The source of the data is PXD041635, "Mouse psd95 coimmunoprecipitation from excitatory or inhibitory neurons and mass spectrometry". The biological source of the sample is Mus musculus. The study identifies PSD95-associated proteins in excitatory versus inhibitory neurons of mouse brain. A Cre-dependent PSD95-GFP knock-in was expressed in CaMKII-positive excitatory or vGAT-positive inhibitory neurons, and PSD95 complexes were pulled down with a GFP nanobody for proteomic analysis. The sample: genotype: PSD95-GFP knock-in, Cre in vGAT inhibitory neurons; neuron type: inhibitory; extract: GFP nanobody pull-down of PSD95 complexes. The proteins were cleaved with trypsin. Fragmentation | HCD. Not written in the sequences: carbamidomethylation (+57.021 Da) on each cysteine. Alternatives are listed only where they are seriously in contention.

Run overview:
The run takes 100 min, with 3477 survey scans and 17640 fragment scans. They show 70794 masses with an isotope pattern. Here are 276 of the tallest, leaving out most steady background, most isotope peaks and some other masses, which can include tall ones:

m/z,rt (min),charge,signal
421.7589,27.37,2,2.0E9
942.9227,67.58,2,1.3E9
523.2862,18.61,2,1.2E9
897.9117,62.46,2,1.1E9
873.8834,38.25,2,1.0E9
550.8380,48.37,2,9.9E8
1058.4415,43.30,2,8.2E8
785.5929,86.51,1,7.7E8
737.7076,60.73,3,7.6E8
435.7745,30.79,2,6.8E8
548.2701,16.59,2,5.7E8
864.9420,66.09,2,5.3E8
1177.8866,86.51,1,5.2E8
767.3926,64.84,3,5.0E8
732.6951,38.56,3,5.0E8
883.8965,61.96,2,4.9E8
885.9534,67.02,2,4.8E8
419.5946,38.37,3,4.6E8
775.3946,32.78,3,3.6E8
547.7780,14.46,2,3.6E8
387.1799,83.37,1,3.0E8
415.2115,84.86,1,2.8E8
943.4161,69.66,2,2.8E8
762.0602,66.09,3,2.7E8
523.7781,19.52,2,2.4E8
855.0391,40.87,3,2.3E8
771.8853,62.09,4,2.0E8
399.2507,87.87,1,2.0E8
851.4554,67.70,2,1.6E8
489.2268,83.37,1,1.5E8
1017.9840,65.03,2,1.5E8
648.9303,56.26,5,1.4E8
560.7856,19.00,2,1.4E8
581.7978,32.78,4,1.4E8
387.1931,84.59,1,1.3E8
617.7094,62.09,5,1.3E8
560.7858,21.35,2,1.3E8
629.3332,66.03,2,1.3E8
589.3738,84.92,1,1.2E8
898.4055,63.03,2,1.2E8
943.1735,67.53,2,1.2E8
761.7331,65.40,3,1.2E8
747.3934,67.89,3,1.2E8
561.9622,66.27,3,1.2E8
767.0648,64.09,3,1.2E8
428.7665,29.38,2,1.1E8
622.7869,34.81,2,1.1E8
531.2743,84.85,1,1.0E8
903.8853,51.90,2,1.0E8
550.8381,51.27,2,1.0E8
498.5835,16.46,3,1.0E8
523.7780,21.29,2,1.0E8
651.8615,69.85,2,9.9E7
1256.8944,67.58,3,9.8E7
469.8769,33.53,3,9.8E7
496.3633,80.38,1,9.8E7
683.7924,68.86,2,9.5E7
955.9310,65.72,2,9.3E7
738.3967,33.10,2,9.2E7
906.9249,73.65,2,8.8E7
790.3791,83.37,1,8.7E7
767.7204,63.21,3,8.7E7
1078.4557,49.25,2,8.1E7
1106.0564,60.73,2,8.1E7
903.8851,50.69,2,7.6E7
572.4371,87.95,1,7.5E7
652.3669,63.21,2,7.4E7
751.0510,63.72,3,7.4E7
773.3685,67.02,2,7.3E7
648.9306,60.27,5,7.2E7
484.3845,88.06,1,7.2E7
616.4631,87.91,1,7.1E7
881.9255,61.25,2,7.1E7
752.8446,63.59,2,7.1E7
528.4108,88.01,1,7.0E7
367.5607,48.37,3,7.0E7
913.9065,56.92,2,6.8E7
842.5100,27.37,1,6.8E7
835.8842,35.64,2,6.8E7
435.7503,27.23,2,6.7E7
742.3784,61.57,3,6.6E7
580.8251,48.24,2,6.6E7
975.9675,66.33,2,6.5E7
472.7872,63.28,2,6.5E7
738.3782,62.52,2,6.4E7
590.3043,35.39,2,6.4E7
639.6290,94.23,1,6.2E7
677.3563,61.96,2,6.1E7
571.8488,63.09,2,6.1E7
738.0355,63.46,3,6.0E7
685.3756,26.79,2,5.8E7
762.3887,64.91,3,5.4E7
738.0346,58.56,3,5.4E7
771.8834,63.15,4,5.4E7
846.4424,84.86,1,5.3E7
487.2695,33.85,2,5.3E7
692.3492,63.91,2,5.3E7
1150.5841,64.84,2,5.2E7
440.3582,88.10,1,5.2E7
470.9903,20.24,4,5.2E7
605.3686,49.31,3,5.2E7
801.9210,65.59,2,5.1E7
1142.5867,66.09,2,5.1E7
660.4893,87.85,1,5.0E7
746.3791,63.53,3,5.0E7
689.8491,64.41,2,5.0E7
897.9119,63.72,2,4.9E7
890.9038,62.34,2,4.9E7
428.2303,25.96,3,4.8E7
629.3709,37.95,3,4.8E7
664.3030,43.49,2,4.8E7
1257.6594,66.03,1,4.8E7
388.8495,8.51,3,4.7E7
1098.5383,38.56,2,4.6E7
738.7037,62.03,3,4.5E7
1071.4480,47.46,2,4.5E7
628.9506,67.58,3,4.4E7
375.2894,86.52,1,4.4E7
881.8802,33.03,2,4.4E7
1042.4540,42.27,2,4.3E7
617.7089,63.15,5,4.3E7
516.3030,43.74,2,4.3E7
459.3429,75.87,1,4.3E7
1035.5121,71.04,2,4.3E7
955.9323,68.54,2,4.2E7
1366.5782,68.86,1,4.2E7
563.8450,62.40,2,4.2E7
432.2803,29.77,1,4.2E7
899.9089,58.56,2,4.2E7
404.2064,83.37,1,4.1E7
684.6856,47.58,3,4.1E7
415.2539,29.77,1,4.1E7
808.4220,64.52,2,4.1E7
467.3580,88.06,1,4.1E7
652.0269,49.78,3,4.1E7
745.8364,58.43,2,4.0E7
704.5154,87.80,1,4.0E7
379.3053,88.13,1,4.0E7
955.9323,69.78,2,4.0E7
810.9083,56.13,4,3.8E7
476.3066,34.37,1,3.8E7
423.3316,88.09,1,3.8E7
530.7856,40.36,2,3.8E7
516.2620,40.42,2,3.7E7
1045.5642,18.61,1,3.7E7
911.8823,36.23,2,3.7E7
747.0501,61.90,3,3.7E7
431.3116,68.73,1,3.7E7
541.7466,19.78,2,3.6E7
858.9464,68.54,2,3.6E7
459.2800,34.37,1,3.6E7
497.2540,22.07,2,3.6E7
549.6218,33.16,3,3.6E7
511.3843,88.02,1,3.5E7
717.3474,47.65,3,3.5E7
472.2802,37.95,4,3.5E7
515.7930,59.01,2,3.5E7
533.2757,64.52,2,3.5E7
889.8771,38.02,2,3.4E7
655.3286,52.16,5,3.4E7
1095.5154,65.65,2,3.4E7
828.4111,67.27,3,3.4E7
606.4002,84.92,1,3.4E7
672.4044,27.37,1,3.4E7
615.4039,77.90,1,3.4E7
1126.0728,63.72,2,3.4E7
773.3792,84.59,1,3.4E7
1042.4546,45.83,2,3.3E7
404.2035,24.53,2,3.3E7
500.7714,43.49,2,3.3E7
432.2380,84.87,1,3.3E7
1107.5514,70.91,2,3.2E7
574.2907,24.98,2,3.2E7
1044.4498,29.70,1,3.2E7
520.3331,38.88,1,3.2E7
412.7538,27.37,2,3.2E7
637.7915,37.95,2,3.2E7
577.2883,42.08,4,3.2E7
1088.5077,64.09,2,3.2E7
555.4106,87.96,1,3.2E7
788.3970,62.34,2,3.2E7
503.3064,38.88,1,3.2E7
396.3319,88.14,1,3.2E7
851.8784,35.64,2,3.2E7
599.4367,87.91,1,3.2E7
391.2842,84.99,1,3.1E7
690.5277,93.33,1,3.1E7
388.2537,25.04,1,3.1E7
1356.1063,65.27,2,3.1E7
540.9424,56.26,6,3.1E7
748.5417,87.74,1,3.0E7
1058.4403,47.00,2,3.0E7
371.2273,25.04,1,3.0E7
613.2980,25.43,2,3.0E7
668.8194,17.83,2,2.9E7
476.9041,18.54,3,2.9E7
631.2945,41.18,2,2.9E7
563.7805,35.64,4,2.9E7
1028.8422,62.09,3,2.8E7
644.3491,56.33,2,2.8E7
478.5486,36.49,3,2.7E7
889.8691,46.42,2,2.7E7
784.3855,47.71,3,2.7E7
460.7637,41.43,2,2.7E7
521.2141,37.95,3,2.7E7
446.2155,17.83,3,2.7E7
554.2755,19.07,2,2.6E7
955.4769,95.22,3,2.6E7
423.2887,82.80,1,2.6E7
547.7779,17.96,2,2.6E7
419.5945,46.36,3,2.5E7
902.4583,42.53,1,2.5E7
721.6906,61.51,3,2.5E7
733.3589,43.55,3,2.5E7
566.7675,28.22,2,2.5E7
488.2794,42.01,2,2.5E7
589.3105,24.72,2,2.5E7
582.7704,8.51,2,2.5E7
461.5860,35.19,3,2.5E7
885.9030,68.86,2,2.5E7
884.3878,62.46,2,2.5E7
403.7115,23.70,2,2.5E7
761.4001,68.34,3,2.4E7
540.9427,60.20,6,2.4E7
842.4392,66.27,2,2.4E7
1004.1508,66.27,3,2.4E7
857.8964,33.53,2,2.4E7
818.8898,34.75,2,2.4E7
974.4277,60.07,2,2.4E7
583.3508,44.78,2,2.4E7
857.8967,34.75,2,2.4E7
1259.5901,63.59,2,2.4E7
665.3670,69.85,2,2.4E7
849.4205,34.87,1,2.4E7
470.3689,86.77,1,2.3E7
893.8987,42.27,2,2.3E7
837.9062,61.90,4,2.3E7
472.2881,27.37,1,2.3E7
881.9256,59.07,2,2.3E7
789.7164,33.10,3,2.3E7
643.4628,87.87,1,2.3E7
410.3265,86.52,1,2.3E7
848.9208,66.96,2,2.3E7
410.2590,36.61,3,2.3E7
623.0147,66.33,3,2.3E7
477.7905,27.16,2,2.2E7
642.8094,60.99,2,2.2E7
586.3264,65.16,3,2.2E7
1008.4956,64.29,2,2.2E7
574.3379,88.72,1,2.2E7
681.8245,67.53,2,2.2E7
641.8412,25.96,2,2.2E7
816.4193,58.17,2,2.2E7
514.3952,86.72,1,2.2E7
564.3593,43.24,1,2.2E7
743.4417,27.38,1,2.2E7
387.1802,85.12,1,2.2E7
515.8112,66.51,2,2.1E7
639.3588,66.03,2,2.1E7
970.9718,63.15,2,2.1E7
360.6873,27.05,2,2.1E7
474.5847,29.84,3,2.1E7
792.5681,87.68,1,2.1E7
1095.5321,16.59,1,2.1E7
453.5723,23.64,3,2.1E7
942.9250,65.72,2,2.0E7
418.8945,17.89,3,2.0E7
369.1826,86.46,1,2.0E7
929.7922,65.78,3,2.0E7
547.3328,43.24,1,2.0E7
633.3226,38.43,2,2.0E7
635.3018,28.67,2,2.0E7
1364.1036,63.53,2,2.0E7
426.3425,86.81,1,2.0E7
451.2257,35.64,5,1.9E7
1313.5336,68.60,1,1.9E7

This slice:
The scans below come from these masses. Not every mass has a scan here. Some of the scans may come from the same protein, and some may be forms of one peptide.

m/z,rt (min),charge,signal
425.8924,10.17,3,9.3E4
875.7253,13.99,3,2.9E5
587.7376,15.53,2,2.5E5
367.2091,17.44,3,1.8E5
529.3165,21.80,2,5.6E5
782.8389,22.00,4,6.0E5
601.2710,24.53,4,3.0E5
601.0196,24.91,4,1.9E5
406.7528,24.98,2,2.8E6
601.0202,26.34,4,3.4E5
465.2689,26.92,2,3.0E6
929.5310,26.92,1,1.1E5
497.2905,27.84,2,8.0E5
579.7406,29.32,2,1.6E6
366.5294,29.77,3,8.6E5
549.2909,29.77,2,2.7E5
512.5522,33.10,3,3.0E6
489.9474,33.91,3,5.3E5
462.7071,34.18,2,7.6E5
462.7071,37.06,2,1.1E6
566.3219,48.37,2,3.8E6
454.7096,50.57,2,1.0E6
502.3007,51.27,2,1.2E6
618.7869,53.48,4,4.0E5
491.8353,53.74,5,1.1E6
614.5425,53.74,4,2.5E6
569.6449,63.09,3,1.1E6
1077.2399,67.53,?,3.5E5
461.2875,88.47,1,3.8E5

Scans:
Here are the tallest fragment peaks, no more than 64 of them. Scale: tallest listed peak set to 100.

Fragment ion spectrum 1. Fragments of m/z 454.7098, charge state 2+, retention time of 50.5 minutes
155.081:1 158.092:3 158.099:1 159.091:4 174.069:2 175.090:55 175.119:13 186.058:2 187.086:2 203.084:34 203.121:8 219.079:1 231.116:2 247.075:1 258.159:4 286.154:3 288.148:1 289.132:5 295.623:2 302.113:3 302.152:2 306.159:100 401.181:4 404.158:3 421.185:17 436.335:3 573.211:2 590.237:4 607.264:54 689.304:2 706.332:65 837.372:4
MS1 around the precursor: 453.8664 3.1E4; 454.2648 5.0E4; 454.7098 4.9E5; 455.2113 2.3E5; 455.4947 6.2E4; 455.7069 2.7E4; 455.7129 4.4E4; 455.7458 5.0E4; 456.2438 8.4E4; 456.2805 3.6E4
Fragment assignments:
158.092: y1-NH3
159.091: imm. W
175.090: a2
175.119: y1
203.084: b2
203.121: int(MV-CO)
219.079: int(DM-CO)
231.116: int(MV)
247.075: int(DM)
258.159: int(VW-CO)
286.154: int(VW)
288.148: y2-H2O
289.132: y2-NH3
295.623: y4-NH3^2+
302.113: int(WD)
302.152: b3
306.159: y2
401.181: int(VWD)
404.158: y3-NH3
421.185: y3
590.237: y4-NH3
607.264: y4
689.304: y5-NH3
706.332: y5
837.372: y6
Hits:
1. AMVWDMR (almost certain, 99%)

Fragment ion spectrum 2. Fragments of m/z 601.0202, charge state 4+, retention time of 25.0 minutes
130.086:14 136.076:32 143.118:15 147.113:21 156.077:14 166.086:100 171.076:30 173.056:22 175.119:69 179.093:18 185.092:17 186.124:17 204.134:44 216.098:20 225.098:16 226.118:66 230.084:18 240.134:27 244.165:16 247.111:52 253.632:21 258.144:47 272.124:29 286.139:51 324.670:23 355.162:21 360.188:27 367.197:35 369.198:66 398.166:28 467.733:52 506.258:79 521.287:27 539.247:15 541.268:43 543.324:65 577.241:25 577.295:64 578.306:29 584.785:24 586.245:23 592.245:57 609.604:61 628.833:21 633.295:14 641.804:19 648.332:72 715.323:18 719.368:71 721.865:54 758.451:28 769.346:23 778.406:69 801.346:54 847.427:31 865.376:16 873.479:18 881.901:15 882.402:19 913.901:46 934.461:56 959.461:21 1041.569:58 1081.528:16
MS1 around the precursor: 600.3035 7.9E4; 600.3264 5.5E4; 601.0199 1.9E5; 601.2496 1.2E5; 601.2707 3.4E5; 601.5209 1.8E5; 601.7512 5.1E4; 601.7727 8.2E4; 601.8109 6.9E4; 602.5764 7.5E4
Fragment assignments:
173.056: b2
175.119: y1
216.098: int(SQ)
226.118: int(PQ)
253.632: y4^2+
258.144: a3
286.139: b3
324.670: y6^2+
355.162: b4-H2O
360.188: y7^2+
369.198: y3
398.166: int(PQGD)
467.733: y9^2+
506.258: y4
541.268: y10^2+
577.295: y5
584.785: y11^2+
609.604: y17^3+
633.295: y12-NH3^2+
641.804: y12^2+
648.332: y6
715.323: y13^2+
719.368: y7
769.346: y15-CH4SO^2+
801.346: y15^2+
847.427: y8
865.376: y16^2+
881.901: y17-CH4SO^2+
882.402: y17-CH4SO^2+ isotope
913.901: y17^2+
934.461: y9
1081.528: y10
Hits:
1. N[Deamidated]GISTTPQGDM[Oxidation]NSFSQAAAHGHR (almost certain, 98%)

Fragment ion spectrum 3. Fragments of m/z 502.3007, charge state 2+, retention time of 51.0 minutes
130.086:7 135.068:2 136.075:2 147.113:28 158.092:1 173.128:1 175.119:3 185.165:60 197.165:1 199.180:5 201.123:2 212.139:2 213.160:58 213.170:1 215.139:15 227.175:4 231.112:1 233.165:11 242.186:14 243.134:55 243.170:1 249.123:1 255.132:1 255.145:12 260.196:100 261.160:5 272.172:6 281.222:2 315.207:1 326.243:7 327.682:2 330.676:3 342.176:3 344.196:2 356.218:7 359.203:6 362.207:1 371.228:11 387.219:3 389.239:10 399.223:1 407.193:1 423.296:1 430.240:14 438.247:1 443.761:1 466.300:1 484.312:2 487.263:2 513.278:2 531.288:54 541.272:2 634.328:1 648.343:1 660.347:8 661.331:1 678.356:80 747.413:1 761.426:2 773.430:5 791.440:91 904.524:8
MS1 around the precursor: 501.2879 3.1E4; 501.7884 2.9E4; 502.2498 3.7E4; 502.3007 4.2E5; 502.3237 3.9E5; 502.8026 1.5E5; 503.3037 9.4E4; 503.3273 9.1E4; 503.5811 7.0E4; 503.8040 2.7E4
Fragment assignments:
158.092: y1-NH3
175.119: y1
185.165: a2
199.180: int(LL-CO)
213.160: b2
227.175: int(LL)
231.112: int(FT-H2O)
233.165: int(LF-CO)
249.123: int(FT)
255.145: y2-NH3
261.160: int(LF)
272.172: y2
326.243: b3
330.676: y6-H2O^2+
342.176: y3-NH3
344.196: int(LFT-H2O)
359.203: y3
362.207: int(LFT)
387.219: y7-H2O^2+
407.193: int(FTAS)
430.240: y4
443.761: y8-H2O^2+
513.278: y5-H2O
531.288: y5
660.347: y6-H2O
661.331: y6-NH3
678.356: y6
773.430: y7-H2O
791.440: y7
904.524: y8
Hits:
1. VLLFTASPR (almost certain, 99%)

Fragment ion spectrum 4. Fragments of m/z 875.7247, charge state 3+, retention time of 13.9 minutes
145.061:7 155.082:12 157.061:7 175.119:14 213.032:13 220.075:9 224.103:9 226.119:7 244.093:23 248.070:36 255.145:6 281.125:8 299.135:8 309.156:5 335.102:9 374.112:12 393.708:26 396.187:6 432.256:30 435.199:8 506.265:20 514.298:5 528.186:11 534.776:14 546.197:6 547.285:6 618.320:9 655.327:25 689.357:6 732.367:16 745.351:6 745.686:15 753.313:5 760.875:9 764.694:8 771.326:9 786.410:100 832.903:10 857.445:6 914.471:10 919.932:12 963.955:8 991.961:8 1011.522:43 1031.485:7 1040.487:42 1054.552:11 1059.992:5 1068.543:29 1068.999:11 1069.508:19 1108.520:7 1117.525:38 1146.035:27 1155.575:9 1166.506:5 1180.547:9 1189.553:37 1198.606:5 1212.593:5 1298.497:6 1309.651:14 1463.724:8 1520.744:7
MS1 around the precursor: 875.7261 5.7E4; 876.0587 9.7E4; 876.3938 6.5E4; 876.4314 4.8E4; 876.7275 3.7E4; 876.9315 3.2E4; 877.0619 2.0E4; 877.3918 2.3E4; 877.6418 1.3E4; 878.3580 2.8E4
Fragment assignments:
145.061: int(SG)
155.082: int(GP)
175.119: y1
220.075: a2
226.119: int(PGA)
248.070: b2
299.135: int(SGPG)
309.156: int(GPGP)
335.102: b3
374.112: b4-H2O
393.708: y7^2+
396.187: int(PGPGS)
432.256: y3
506.265: y10^2+
528.186: b6-H2O
534.776: y11^2+
546.197: b6
547.285: y4
618.320: y5
655.327: y14^2+
689.357: y6
732.367: y16^2+
760.875: y17^2+
786.410: y7
832.903: y19^2+
857.445: y8
914.471: y9
919.932: y21^2+
991.961: y23^2+
1011.522: y10
1031.485: y24-H2O^2+
1040.487: y24^2+
1059.992: y25-H2O^2+
1068.543: y11
1068.999: y25^2+
1069.508: y25^2+ isotope
1108.520: y26-H2O^2+
1117.525: y26^2+
1146.035: y27^2+
1155.575: y12
1180.547: y28-H2O^2+
1189.553: y28^2+
1212.593: y13
1298.497: b16-H2O
1309.651: y14
1463.724: y16
1520.744: y17
Hits:
1. SCSGPGPGSSSGSGPGPGSGPGAPAADKER (almost certain, 99%)

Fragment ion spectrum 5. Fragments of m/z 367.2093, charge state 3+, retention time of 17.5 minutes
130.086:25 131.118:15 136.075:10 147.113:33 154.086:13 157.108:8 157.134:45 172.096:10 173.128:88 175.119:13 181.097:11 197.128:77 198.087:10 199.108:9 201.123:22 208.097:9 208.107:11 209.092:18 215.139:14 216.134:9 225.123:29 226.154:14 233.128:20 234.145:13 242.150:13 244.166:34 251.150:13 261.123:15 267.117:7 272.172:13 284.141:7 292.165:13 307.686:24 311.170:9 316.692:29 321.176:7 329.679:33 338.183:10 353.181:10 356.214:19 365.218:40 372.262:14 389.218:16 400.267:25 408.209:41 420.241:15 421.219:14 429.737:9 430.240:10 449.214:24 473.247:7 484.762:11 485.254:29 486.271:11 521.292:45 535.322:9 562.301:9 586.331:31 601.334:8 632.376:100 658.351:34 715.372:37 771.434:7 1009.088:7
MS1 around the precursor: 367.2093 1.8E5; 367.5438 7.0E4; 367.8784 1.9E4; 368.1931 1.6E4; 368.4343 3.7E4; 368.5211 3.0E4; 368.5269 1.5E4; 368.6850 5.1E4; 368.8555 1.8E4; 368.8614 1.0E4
Fragment assignments:
130.086: y1-NH3
147.113: y1
216.134: y2-H2O
225.123: b2-NH3
234.145: y2
242.150: b2
311.170: b3-H2O
321.176: y3
329.679: y6^2+
338.183: int(SIH)
408.209: y4
421.219: y8-NH3^2+
429.737: y8^2+
430.240: y8^2+ isotope
484.762: y9-H2O^2+
485.254: y9-NH3^2+
521.292: y5
562.301: b5-NH3
658.351: y6
771.434: y7
Hits:
1. IQSIHLSSSK (almost certain, 99%)

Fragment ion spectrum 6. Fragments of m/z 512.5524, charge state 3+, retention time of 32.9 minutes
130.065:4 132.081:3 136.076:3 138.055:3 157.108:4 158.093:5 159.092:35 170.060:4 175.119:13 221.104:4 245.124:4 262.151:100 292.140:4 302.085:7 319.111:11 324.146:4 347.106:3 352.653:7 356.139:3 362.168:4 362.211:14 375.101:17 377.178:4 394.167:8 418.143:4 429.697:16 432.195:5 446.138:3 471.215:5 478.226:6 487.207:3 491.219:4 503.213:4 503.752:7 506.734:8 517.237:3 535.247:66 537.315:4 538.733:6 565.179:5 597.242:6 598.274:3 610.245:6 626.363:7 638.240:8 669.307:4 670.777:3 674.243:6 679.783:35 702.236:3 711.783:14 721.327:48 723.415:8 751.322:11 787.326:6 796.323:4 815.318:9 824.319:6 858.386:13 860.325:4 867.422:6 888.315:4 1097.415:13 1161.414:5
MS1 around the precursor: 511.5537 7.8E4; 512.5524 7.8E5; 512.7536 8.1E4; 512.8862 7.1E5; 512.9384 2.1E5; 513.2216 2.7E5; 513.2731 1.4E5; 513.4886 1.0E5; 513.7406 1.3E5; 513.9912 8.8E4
Fragment assignments: no ion series assigned
Hits: no confident match

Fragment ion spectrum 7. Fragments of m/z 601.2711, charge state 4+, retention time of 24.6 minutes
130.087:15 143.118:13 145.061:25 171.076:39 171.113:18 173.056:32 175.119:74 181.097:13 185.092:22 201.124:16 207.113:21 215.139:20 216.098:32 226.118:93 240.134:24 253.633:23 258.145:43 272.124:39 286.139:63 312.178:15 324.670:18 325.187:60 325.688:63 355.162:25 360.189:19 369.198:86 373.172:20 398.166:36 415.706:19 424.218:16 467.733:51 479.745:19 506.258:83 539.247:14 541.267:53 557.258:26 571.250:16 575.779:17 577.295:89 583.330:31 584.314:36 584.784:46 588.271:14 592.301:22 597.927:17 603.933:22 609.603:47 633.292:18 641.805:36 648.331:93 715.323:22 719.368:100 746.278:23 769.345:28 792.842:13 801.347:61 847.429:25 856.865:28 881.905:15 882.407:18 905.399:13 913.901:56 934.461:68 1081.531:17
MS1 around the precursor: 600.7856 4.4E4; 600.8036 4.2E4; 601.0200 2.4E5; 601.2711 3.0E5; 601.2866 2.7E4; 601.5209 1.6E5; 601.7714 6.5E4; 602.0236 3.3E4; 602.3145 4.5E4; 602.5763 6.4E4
Fragment assignments:
143.118: int(GI-CO)
145.061: a2
171.113: int(GI)
173.056: b2
175.119: y1
201.124: int(IS)
216.098: int(SQ)
226.118: int(PQ)
253.633: y4^2+
258.145: a3
286.139: b3
312.178: y2
324.670: y6^2+
355.162: b4-H2O
360.189: y7^2+
369.198: y3
373.172: b4
398.166: int(PQGD)
415.706: y8-NH3^2+
424.218: y8^2+
467.733: y9^2+
506.258: y4
541.267: y10^2+
557.258: b6-H2O
575.779: y11-H2O^2+
577.295: y5
584.784: y11^2+
609.603: y17^3+
633.292: y12-NH3^2+
641.805: y12^2+
648.331: y6
715.323: y13^2+
719.368: y7
769.345: y15-CH4SO^2+
801.347: y15^2+
847.429: y8
856.865: y16-NH3^2+
881.905: y17-CH4SO^2+
882.407: y17-CH4SO^2+ isotope
913.901: y17^2+
934.461: y9
1081.531: y10
Hits:
1. N[Deamidated]GISTTPQGDM[Oxidation]NSFSQAAAHGHR as its M+1 isotope (highly likely, 90%)

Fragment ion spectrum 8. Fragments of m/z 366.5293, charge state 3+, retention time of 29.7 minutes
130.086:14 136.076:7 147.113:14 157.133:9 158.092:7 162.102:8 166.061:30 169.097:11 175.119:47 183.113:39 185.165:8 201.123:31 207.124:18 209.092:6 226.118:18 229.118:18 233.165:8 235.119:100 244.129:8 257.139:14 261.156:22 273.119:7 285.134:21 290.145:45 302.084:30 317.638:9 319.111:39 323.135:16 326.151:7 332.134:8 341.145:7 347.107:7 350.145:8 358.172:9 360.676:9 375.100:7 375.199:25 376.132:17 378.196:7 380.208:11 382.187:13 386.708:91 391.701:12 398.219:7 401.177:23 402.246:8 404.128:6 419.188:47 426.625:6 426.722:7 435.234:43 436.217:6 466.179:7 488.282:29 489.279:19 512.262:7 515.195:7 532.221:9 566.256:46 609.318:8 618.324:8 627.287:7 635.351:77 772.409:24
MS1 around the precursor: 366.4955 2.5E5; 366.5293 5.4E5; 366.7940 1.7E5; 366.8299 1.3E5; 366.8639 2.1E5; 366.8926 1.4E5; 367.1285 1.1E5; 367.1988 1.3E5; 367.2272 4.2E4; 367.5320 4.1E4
Fragment assignments:
130.086: y1-NH3
147.113: y1
201.123: a2
229.118: b2
244.129: y2-NH3
261.156: y2
350.145: int(DPH)
358.172: y3-NH3
375.199: y3
378.196: y6-NH3^2+
382.187: int(PHF)
386.708: y6^2+
398.219: int(HFL)
426.722: y7-NH3^2+
435.234: y7^2+
488.282: y4
512.262: int(HFLN)
609.318: int(PHFLN)
618.324: y5-NH3
635.351: y5
772.409: y6
Hits:
1. LDPHFLNNK (almost certain, 99%)

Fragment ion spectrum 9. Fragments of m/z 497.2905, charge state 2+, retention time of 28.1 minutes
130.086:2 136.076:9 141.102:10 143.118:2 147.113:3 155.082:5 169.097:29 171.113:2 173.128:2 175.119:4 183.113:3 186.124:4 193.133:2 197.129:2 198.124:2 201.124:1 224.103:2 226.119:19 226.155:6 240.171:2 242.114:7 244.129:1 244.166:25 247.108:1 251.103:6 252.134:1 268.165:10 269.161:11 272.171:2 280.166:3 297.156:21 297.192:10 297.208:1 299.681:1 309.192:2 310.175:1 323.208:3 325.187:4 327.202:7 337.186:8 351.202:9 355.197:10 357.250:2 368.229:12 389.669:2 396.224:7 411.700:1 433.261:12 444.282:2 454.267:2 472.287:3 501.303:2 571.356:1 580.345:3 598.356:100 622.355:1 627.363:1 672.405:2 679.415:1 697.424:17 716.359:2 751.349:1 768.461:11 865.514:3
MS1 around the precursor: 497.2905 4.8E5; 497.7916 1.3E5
Fragment assignments:
130.086: y1-NH3
141.102: int(PA-CO)
143.118: int(AV-CO)
147.113: y1
155.082: int(GP)
169.097: int(PA)
171.113: int(AV)
173.128: int(SL-CO)
183.113: int(SL-H2O)
197.129: int(VP)
198.124: a3
201.124: int(SL)
224.103: int(PGS-H2O)
226.119: b3
226.155: y2-H2O
242.114: int(PGS)
244.166: y2
268.165: int(PAV)
269.161: a4
297.156: b4
299.681: y6^2+
325.187: int(GPAV)
355.197: int(PGSL)
357.250: y3
368.229: a5
396.224: b5
433.261: y9^2+
444.282: y4
501.303: y5
580.345: y6-H2O
598.356: y6
679.415: y7-H2O
697.424: y7
768.461: y8
865.514: y9
Hits:
1. AGPAVPGSLPK (almost certain, 99%)

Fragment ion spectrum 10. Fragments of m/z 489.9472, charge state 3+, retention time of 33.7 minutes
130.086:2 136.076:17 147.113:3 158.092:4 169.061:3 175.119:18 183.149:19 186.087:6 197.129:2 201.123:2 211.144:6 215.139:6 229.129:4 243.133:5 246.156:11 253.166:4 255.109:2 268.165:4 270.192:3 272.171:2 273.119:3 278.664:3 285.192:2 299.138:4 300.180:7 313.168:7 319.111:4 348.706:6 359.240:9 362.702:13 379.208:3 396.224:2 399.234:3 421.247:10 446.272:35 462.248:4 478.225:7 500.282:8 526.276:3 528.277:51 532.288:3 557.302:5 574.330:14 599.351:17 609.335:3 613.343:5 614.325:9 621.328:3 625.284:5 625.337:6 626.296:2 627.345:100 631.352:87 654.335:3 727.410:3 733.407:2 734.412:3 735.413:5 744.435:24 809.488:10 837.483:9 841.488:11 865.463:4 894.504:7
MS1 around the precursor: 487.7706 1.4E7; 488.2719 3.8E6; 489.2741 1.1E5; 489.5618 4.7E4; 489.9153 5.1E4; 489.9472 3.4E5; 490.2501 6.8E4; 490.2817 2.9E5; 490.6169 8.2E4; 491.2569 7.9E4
Fragment assignments:
158.092: y1-NH3
175.119: y1
183.149: int(PL-CO)
186.087: int(GQ)
197.129: int(VP)
201.123: int(SI)
211.144: int(PL)
229.129: y2-NH3
246.156: y2
253.166: b2-NH3
255.109: int(GQS-H2O)
268.165: int(PLG)
270.192: b2
273.119: int(GQS)
278.664: y5-H2O^2+
359.240: y3
362.702: b6^2+
396.224: int(PLGQ)
399.234: b3
421.247: y8^2+
446.272: y4
500.282: a4
528.277: b4
557.302: y5-NH3
574.330: y5
599.351: a5
609.335: b5-H2O
613.343: y6-H2O
614.325: y6-NH3
627.345: b5
631.352: y6
727.410: y7-NH3
734.412: prec^2+
744.435: y7
809.488: a7
837.483: b7
841.488: y8
894.504: b8
Hits:
1. LREEVPLGQSIAR (almost certain, 99%)

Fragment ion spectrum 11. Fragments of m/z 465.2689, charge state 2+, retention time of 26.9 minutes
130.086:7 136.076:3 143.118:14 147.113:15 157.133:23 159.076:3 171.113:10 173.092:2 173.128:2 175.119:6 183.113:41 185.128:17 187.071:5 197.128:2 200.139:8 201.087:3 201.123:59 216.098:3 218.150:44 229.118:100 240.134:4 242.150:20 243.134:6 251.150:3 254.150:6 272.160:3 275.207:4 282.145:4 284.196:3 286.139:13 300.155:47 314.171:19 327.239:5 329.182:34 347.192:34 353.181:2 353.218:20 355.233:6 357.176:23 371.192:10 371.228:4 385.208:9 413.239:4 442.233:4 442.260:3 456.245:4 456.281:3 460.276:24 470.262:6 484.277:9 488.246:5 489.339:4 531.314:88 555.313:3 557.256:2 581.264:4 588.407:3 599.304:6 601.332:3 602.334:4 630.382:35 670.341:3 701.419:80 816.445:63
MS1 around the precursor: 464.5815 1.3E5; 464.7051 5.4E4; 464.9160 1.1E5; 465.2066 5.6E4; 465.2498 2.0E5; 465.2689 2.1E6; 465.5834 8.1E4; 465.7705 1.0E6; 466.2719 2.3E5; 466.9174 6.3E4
Fragment assignments:
130.086: y1-NH3
143.118: int(AV-CO)
147.113: y1
157.133: int(AI-CO)
159.076: int(DA-CO)
171.113: int(AV)
173.092: int(EA-CO)
185.128: int(AI)
187.071: int(DA)
200.139: y2-H2O
201.087: int(EA)
201.123: a2
218.150: y2
229.118: b2
242.150: int(AVA)
243.134: int(IE)
272.160: a3
282.145: b3-H2O
284.196: int(VAI)
286.139: int(DAV)
300.155: b3
314.171: int(AIE)
329.182: y3-H2O
347.192: y3
355.233: int(AVAI)
357.176: int(DAVA)
385.208: int(AIEA)
413.239: int(VAIE)
460.276: y4
470.262: b5
531.314: y5
630.382: y6
701.419: y7
816.445: y8
Hits:
1. LDAVAIEAK (almost certain, 99%)

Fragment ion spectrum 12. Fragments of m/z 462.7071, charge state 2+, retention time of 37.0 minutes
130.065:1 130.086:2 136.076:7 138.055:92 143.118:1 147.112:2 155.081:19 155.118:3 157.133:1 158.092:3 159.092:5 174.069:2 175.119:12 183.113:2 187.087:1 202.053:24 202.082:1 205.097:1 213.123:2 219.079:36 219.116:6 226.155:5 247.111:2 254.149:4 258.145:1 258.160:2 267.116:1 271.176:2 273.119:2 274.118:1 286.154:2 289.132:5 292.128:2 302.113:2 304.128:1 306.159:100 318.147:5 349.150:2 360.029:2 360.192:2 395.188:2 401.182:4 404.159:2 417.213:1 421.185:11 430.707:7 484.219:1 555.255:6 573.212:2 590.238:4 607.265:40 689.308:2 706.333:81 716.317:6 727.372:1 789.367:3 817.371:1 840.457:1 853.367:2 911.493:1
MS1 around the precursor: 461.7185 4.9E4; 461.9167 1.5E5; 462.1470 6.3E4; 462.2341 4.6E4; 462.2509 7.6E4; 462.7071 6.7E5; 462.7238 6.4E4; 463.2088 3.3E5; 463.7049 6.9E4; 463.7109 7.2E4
Compared with scan 1, this peptide measures about 15.99 Da heavier. Recurring here: scan 1's y1, y2, y3, y4 and y5. Shifted by that mass: scan 1's b2 to 219.079, b3 to 318.147, y6 to 853.367.
Fragment assignments:
155.081: b2-CH4SO
158.092: y1-NH3
159.092: imm. W
175.119: y1
219.079: b2
219.116: int(M[Oxidation]V-CO)
247.111: int(M[Oxidation]V)
254.149: b3-CH4SO
258.160: int(VW-CO)
274.118: int(WD-CO)
286.154: int(VW)
289.132: y2-NH3
302.113: int(WD)
306.159: y2
318.147: b3
401.182: int(VWD)
404.159: y3-NH3
421.185: y3
430.707: prec-CH4SO^2+
555.255: b5-CH4SO
590.238: y4-NH3
607.265: y4
689.308: y5-NH3
706.333: y5
789.367: y6-CH4SO
853.367: y6
Hits:
1. AM[Oxidation]VWDMR (almost certain, 99%)

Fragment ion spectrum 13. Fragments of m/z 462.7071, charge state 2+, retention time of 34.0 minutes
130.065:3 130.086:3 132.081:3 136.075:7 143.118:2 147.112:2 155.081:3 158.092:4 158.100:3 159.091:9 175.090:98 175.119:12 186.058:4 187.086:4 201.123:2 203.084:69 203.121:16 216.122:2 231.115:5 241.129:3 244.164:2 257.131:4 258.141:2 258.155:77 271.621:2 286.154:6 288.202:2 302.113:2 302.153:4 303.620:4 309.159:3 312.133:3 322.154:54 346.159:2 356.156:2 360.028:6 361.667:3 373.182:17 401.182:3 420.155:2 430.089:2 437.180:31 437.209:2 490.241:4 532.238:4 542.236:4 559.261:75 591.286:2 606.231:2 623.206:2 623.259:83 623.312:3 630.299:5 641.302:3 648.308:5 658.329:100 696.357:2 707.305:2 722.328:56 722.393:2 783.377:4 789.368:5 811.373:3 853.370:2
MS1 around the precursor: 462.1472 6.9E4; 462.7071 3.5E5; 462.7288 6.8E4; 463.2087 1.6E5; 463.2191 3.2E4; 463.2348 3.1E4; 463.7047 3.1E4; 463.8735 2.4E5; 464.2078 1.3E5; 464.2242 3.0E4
Against scan 1, the neutral mass is about 15.99 Da heavier. The peaks in common include that scan's b2, b3 and y1. Moved by the same mass: scan 1's y2 to 322.154, y3 to 437.180, y4 to 623.259, y5 to 722.328, y6 to 853.370.
Fragment assignments:
158.092: y1-NH3
159.091: imm. W
175.090: a2
175.119: y1
203.084: b2
203.121: int(MV-CO)
231.115: int(MV)
258.155: y2-CH4SO
286.154: int(VW)
302.113: int(WD)
302.153: b3
303.620: y4-NH3^2+
312.133: y4^2+
322.154: y2
361.667: y5^2+
373.182: y3-CH4SO
401.182: int(VWD)
420.155: y3-NH3
437.180: y3
559.261: y4-CH4SO
606.231: y4-NH3
623.259: y4
658.329: y5-CH4SO
722.328: y5
789.368: y6-CH4SO
853.370: y6
Hits:
1. AMVWDM[Oxidation]R (almost certain, 99%)

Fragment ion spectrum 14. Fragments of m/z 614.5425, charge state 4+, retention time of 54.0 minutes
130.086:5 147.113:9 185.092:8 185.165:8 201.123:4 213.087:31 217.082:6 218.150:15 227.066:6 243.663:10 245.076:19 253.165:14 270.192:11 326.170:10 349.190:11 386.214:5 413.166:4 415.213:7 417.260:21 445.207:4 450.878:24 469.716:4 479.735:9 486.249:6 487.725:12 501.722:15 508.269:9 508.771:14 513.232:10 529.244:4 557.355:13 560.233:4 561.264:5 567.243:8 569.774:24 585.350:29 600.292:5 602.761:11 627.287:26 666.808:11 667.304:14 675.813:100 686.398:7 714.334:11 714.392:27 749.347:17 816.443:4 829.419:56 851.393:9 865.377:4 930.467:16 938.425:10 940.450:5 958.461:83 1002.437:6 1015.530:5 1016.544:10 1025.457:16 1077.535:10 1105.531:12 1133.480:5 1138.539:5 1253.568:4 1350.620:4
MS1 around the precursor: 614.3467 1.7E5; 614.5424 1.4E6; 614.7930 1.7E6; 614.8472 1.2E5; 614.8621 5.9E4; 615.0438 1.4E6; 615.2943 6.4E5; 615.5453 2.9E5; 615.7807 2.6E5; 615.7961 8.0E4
Fragment assignments:
130.086: y1-NH3
147.113: y1
185.092: int(PD-CO)
201.123: y2-NH3
213.087: int(PD)
217.082: int(ED-CO)
218.150: y2
227.066: int(ED-H2O)
245.076: int(ED)
253.165: b2-NH3
270.192: b2
326.170: int(PDL)
349.190: y3
413.166: int(PAED)
415.213: b7^2+
417.260: b3
445.207: int(FPAE)
450.878: y12^3+
469.716: y8^2+
479.735: b8^2+
486.249: y4
513.232: y9^2+
557.355: a5
561.264: y10-NH3^2+
569.774: y10^2+
585.350: b5
600.292: y5
627.287: y11^2+
666.808: y12-H2O^2+
667.304: y12-NH3^2+
675.813: y12^2+
686.398: a6
714.334: y6
714.392: b6
749.347: y13^2+
829.419: b7
851.393: y7
930.467: a8
938.425: y8
940.450: b8-H2O
958.461: b8
1025.457: y9
1077.535: a9
1105.531: b9
1138.539: y10
1253.568: y11
1350.620: y12
Hits:
1. LRFPAEDEFPDLSSHNNHMAK (almost certain, 99%)

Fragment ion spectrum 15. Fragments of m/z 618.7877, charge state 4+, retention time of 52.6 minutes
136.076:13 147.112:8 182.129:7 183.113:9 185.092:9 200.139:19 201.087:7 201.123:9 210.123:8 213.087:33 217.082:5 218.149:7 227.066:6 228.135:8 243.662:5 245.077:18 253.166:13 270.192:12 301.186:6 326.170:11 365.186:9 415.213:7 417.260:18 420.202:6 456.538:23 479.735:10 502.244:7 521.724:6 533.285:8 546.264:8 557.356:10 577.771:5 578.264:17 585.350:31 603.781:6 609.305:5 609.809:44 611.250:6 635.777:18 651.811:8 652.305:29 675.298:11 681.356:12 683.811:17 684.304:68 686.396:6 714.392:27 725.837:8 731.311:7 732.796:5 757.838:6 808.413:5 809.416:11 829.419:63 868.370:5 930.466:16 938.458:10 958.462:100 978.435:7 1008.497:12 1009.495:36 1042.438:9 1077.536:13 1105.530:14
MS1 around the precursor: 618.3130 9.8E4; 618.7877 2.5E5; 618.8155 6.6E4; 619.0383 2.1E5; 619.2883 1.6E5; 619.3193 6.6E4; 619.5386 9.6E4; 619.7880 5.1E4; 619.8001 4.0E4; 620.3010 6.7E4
Against scan 14, this peptide measures about 16.98 Da heavier. Shared peaks include scan 14's b6, b7, b7^2+, b8, b8^2+, b9, y1 and y2. Shifted by that mass, divided by the ion's charge: that scan's y6 to 731.311, y7 to 868.370, y9 to 1042.438, y9^2+ to 521.724, y10^2+ to 578.264.
Fragment assignments:
147.112: y1
185.092: int(PD-CO)
200.139: y2-H2O
201.087: int(AE)
201.123: y2-NH3
213.087: int(PD)
217.082: int(ED-CO)
218.149: y2
227.066: int(ED-H2O)
245.077: int(ED)
253.166: b2-NH3
270.192: b2
301.186: y3-CH4SO
326.170: int(PDL)
365.186: y3
415.213: b7^2+
417.260: b3
456.538: y12^3+
479.735: b8^2+
502.244: y4
521.724: y9^2+
546.264: y10-CH4SO^2+
557.356: a5
578.264: y10^2+
585.350: b5
603.781: y11-CH4SO^2+
635.777: y11^2+
652.305: y12-CH4SO^2+
675.298: y12-H2O^2+
684.304: y12^2+
686.396: a6
714.392: b6
725.837: y13-CH4SO^2+
731.311: y6
757.838: y13^2+
829.419: b7
868.370: y7
930.466: a8
958.462: b8
978.435: y9-CH4SO
1042.438: y9
1077.536: a9
1105.530: b9
Hits:
1. LRFPAEDEFPDLSSHNN[Deamidated]HM[Oxidation]AK (about even, 55%)
2. LRFPAEDEFPDLSSHN[Deamidated]NHM[Oxidation]AK (about even, 45%)
Positional isomers that this scan does not fully resolve.

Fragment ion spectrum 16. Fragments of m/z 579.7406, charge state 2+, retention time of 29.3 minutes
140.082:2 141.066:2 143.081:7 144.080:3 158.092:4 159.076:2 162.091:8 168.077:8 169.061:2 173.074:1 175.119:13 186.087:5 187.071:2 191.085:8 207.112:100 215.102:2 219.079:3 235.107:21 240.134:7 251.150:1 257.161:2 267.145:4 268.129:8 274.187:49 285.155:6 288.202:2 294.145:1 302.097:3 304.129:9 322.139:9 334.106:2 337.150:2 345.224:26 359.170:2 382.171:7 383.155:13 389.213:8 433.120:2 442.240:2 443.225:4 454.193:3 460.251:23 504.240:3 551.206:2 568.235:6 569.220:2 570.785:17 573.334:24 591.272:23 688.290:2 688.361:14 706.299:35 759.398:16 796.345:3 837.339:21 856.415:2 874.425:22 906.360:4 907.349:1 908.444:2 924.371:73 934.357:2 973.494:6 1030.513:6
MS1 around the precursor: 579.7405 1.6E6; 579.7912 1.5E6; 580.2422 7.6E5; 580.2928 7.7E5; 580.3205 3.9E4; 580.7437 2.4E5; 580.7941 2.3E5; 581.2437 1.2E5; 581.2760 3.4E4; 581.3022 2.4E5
Fragment assignments:
158.092: y1-NH3
175.119: y1
191.085: int(SM-CO)
207.112: a2
215.102: int(DV)
219.079: int(SM)
235.107: b2
257.161: y2-NH3
274.187: y2
294.145: a3
304.129: b3-H2O
322.139: b3
334.106: int(SMD)
389.213: y3
433.120: int(DSDD)
504.240: y4
591.272: y5
688.290: y6-H2O
706.299: y6
837.339: y7
906.360: y8-H2O
907.349: y8-NH3
924.371: y8
Hits:
1. SFSMDSDDVR (almost certain, 99%)

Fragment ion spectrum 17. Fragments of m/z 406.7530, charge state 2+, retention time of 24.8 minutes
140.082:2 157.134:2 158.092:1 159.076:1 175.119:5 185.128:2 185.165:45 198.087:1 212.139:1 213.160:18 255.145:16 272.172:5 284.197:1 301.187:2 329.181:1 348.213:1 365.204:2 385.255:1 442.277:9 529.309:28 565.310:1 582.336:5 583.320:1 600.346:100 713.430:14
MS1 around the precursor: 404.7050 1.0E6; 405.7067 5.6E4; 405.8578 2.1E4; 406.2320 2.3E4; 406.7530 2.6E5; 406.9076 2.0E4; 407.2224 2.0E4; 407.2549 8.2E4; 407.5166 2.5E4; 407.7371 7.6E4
Fragment assignments:
157.134: int(LA-CO)
158.092: y1-NH3
159.076: int(AS)
175.119: y1
185.128: int(LA)
185.165: a2
213.160: b2
255.145: y2-NH3
272.172: y2
284.197: b3
329.181: int(LASG)
348.213: y7-H2O^2+
385.255: y3
442.277: y4
529.309: y5
582.336: y6-H2O
583.320: y6-NH3
600.346: y6
713.430: y7
Hits:
1. VLASGLPR (almost certain, 99%)

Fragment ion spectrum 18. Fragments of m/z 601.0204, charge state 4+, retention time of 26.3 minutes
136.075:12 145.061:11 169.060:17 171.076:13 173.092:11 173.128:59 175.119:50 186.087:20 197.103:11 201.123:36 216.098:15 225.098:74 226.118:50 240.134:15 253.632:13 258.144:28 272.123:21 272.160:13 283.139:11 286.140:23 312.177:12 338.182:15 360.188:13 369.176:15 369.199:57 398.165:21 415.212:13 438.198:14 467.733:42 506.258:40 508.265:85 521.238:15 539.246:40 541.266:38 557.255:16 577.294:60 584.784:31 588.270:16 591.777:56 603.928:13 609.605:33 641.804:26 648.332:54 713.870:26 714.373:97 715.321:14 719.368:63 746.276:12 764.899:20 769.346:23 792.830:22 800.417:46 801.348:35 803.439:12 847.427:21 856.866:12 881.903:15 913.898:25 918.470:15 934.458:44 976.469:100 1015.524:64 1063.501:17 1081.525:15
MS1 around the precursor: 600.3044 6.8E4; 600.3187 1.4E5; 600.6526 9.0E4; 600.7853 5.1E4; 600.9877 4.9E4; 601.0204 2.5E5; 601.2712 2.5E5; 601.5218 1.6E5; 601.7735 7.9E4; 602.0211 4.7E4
Same precursor as scan 2. Recurring here: that scan's y10, y10^2+, y11^2+, y12^2+, y13^2+, y15^2+, y17^2+ and y17^3+.
Fragment assignments:
145.061: a2
173.128: int(IS-CO)
175.119: y1
186.087: int(QG)
201.123: int(IS)
216.098: int(SQ)
226.118: int(PQ)
253.632: y4^2+
258.144: a3
283.139: int(PQG)
286.140: b3
312.177: y2
360.188: y7^2+
369.199: y3
398.165: int(PQGD)
467.733: y9^2+
506.258: y4
541.266: y10^2+
557.255: b6-H2O
577.294: y5
584.784: y11^2+
609.605: y17^3+
641.804: y12^2+
648.332: y6
715.321: y13^2+
719.368: y7
769.346: y15-CH4SO^2+
792.830: y15-NH3^2+
801.348: y15^2+
847.427: y8
856.866: y16-NH3^2+
881.903: y17-CH4SO^2+
913.898: y17^2+
934.458: y9
1081.525: y10
Hits:
1. N[Deamidated]GISTTPQGDM[Oxidation]NSFSQAAAHGHR (highly likely, 95%)

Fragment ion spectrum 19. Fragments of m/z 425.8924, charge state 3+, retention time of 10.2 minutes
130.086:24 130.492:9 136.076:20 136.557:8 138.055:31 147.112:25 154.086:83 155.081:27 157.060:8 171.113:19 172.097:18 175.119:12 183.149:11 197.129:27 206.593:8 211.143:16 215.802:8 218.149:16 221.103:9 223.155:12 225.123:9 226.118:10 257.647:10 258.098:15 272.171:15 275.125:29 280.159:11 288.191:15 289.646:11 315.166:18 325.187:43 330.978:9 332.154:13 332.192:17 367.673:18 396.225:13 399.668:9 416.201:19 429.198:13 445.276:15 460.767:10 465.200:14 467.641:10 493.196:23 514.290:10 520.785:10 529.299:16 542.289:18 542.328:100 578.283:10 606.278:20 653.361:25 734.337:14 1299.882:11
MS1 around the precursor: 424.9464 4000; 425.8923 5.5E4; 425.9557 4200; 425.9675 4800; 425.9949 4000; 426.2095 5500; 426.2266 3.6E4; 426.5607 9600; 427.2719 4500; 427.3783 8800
Fragment assignments:
130.086: y1-NH3
147.112: y1
155.081: b2-CH4SO
218.149: y2
315.166: y3-NH3
325.187: int(PLN)
332.192: y3
367.673: b6^2+
396.225: int(PLNA)
416.201: b7^2+
429.198: b4-CH4SO
445.276: y4
460.767: y8^2+
465.200: a4
493.196: b4
520.785: y9-NH3^2+
529.299: y9^2+
542.328: y5
578.283: a5
606.278: b5
653.361: y6-NH3
734.337: b6
Hits:
1. AM[Oxidation]HHLQPLNAK (almost certain, 99%)

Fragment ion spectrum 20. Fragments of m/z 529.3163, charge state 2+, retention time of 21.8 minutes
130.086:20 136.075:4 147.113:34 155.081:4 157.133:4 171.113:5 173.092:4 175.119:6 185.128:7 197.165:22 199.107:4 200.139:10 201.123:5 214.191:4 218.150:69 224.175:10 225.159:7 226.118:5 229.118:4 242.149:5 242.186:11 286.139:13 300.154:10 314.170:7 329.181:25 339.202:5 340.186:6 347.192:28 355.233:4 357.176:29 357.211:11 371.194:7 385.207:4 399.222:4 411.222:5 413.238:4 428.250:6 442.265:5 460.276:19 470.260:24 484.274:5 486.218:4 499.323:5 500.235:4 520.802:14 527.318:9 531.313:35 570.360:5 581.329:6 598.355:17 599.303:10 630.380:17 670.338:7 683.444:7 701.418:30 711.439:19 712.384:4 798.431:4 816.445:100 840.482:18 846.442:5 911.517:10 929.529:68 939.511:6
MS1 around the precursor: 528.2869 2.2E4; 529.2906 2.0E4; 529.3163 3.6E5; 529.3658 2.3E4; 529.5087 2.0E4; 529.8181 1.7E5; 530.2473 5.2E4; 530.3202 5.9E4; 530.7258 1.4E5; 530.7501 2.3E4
Compared with scan 11, the neutral mass is about 128.09 Da heavier. The peaks in common include that scan's y1, y2, y3, y4, y5, y6, y7 and y8. Moved by the same mass: that scan's b2 to 357.211 (b3 here), b3 to 428.250 (b4 here), b5 to 598.355 (b6 here).
Fragment assignments:
130.086: y1-NH3
147.113: y1
157.133: int(AI-CO)
171.113: int(AV)
185.128: int(AI)
200.139: y2-H2O
201.123: y2-NH3
214.191: a2
218.150: y2
224.175: b2-H2O
225.159: b2-NH3
229.118: int(LD)
242.149: int(AVA)
242.186: b2
286.139: int(DAV)
300.154: int(LDA)
314.170: int(AIE)
329.181: y3-H2O
339.202: b3-H2O
340.186: b3-NH3
347.192: y3
355.233: int(AVAI)
357.176: int(DAVA)
357.211: b3
385.207: int(AIEA)
399.222: int(LDAV)
411.222: b4-NH3
413.238: int(VAIE)
428.250: b4
442.265: y4-H2O
460.276: y4
499.323: a5
520.802: prec-NH3^2+
527.318: b5
531.313: y5
570.360: a6
581.329: b6-NH3
598.355: b6
630.380: y6
683.444: a7
701.418: y7
711.439: b7
798.431: y8-H2O
816.445: y8
840.482: b8
911.517: b9
929.529: y9
Hits:
1. KLDAVAIEAK (almost certain, 99%)

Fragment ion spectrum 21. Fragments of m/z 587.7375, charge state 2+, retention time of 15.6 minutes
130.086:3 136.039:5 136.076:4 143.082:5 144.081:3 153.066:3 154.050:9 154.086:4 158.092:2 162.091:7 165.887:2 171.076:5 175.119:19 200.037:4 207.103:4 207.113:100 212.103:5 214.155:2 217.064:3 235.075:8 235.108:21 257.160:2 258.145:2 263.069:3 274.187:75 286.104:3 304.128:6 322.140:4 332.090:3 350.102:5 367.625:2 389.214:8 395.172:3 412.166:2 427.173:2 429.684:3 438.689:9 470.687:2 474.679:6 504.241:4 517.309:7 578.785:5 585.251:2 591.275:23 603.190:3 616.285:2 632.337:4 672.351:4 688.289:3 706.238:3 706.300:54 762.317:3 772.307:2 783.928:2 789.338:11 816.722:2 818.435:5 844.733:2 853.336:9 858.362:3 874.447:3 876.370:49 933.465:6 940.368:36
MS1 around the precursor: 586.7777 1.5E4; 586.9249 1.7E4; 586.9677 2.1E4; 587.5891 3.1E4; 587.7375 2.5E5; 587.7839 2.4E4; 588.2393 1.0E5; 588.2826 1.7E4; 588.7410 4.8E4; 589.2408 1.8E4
Compared with scan 16, this peptide measures about 15.99 Da heavier. Shared peaks include scan 16's b2, b3, y1, y2, y3, y4, y5 and y6. Moved by the same mass: scan 16's y7 to 853.336, y8 to 940.368.
Fragment assignments:
158.092: y1-NH3
175.119: y1
207.113: a2
217.064: int(SM[Oxidation]-H2O)
235.075: int(SM[Oxidation])
235.108: b2
257.160: y2-NH3
263.069: int(M[Oxidation]D)
274.187: y2
304.128: b3-H2O
322.140: b3
332.090: int(SM[Oxidation]D-H2O)
350.102: int(SM[Oxidation]D)
389.214: y3
395.172: y7-CH4SO^2+
427.173: y7^2+
438.689: y8-CH4SO^2+
470.687: y8^2+
504.241: y4
591.275: y5
688.289: y6-H2O
706.300: y6
789.338: y7-CH4SO
853.336: y7
876.370: y8-CH4SO
940.368: y8
Hits:
1. SFSM[Oxidation]DSDDVR (almost certain, 99%)

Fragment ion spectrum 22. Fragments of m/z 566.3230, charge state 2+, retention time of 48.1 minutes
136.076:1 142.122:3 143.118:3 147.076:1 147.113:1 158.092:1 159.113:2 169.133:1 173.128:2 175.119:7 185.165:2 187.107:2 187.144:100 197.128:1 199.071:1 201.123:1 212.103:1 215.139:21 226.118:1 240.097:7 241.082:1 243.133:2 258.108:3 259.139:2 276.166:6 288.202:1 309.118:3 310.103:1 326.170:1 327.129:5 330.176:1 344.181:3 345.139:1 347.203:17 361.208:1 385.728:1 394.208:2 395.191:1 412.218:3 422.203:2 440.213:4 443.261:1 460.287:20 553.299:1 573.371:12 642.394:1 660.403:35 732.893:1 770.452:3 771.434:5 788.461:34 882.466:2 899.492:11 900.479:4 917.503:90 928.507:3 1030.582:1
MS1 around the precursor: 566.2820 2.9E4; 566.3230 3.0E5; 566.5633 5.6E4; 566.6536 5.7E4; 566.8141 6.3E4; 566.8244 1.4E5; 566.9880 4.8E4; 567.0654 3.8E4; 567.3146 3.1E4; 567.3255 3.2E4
Fragment assignments:
158.092: y1-NH3
173.128: int(SL-CO)
175.119: y1
187.144: a2
197.128: b2-H2O
201.123: int(SL)
215.139: b2
240.097: int(EQ-H2O)
243.133: int(IE)
258.108: int(EQ)
259.139: y2-NH3
276.166: y2
326.170: b3-H2O
327.129: int(EQS-H2O)
330.176: y3-NH3
344.181: b3
345.139: int(EQS)
347.203: y3
385.728: y7-H2O^2+
443.261: y4-NH3
460.287: y4
573.371: y5
642.394: y6-H2O
660.403: y6
770.452: y7-H2O
771.434: y7-NH3
788.461: y7
899.492: y8-H2O
900.479: y8-NH3
917.503: y8
1030.582: y9
Hits:
1. TIEQSLLATR (almost certain, 99%)

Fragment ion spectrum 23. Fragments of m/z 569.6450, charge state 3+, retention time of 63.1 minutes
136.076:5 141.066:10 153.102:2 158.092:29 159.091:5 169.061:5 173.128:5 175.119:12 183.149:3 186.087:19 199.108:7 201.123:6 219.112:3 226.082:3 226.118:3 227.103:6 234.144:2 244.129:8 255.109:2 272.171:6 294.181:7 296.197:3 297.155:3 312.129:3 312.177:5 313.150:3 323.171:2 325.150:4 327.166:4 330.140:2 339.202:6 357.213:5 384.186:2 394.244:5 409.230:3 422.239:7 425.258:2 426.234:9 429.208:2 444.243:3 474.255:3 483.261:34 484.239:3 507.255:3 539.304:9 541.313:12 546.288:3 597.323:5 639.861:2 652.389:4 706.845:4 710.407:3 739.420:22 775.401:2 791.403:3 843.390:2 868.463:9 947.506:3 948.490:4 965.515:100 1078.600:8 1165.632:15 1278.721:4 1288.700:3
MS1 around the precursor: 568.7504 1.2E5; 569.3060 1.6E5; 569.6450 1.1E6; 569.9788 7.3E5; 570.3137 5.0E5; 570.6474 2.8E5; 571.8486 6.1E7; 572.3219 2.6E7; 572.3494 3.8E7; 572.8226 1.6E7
Fragment assignments:
158.092: a2
169.061: b2-NH3
173.128: int(LS-CO)
175.119: y1
186.087: b2
199.108: int(PE-CO)
201.123: int(LS)
226.118: int(SGV-H2O)
227.103: int(PE)
244.129: int(SGV)
255.109: b3-H2O
312.129: b4-H2O
312.177: y2
330.140: b4
357.213: int(SGVL)
425.258: y3
429.208: b5
474.255: y8-H2O^2+
483.261: y8^2+
539.304: y4
639.861: y11^2+
652.389: y5
739.420: y6
868.463: y7
947.506: y8-H2O
948.490: y8-NH3
965.515: y8
1078.600: y9
1165.632: y10
1278.721: y11
Hits:
1. NASGVLSLPESLNLHR (almost certain, 99%)

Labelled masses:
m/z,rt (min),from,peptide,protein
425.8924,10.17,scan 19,AM[Oxidation]HHLQPLNAK,Abtb3
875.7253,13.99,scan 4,SCSGPGPGSSSGSGPGPGSGPGAPAADKER,Abtb3
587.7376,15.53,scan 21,SFSM[Oxidation]DSDDVR,Abtb3
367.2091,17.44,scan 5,IQSIHLSSSK,Abtb3
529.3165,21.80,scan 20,KLDAVAIEAK,Abtb3
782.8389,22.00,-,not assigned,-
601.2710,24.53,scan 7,N[Deamidated]GISTTPQGDM[Oxidation]NSFSQAAAHGHR as its M+1 isotope,Abtb3
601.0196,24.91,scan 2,N[Deamidated]GISTTPQGDM[Oxidation]NSFSQAAAHGHR,Abtb3
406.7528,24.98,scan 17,VLASGLPR,Abtb3
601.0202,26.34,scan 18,N[Deamidated]GISTTPQGDM[Oxidation]NSFSQAAAHGHR,Abtb3
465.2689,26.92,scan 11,LDAVAIEAK,Abtb3
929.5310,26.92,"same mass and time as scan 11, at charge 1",LDAVAIEAK,Abtb3
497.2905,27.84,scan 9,AGPAVPGSLPK,Abtb3
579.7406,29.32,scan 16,SFSMDSDDVR,Abtb3
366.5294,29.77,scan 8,LDPHFLNNK,Abtb3 (or a close relative)
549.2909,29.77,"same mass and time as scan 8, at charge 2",LDPHFLNNK,Abtb3 (or a close relative)
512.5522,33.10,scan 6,not assigned,-
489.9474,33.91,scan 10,LREEVPLGQSIAR,Rnf31
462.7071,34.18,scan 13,AMVWDM[Oxidation]R,Gnb5
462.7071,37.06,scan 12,AM[Oxidation]VWDMR,Gnb5
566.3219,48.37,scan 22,TIEQSLLATR,Abtb3
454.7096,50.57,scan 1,AMVWDMR,Gnb5
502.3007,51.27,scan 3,VLLFTASPR,Abtb3
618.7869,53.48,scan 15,LRFPAEDEFPDLSSHNN[Deamidated]HM[Oxidation]AK (site uncertain),Ckb
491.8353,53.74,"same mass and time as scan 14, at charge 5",LRFPAEDEFPDLSSHNNHMAK,Ckb
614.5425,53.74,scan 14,LRFPAEDEFPDLSSHNNHMAK,Ckb
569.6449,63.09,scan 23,NASGVLSLPESLNLHR,Abtb3
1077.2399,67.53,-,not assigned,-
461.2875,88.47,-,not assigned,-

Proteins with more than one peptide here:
- Scans 2, 3, 4, 5, 7, 8, 9, 11, 16, 17, 18, 19, 20, 21, 22 and 23: 13 peptides of Ankyrin repeat- and BTB/POZ domain-containing protein 3 (Abtb3, Q6GQW0). These scans cover residues 116-126, 252-289, 381-396, 417-426, 440-450, 526-535, 563-572, 727-749, 917-925, 944-952 and 1096-1105 of its 1109 residues. 1 of the peptides could also come from a close relative.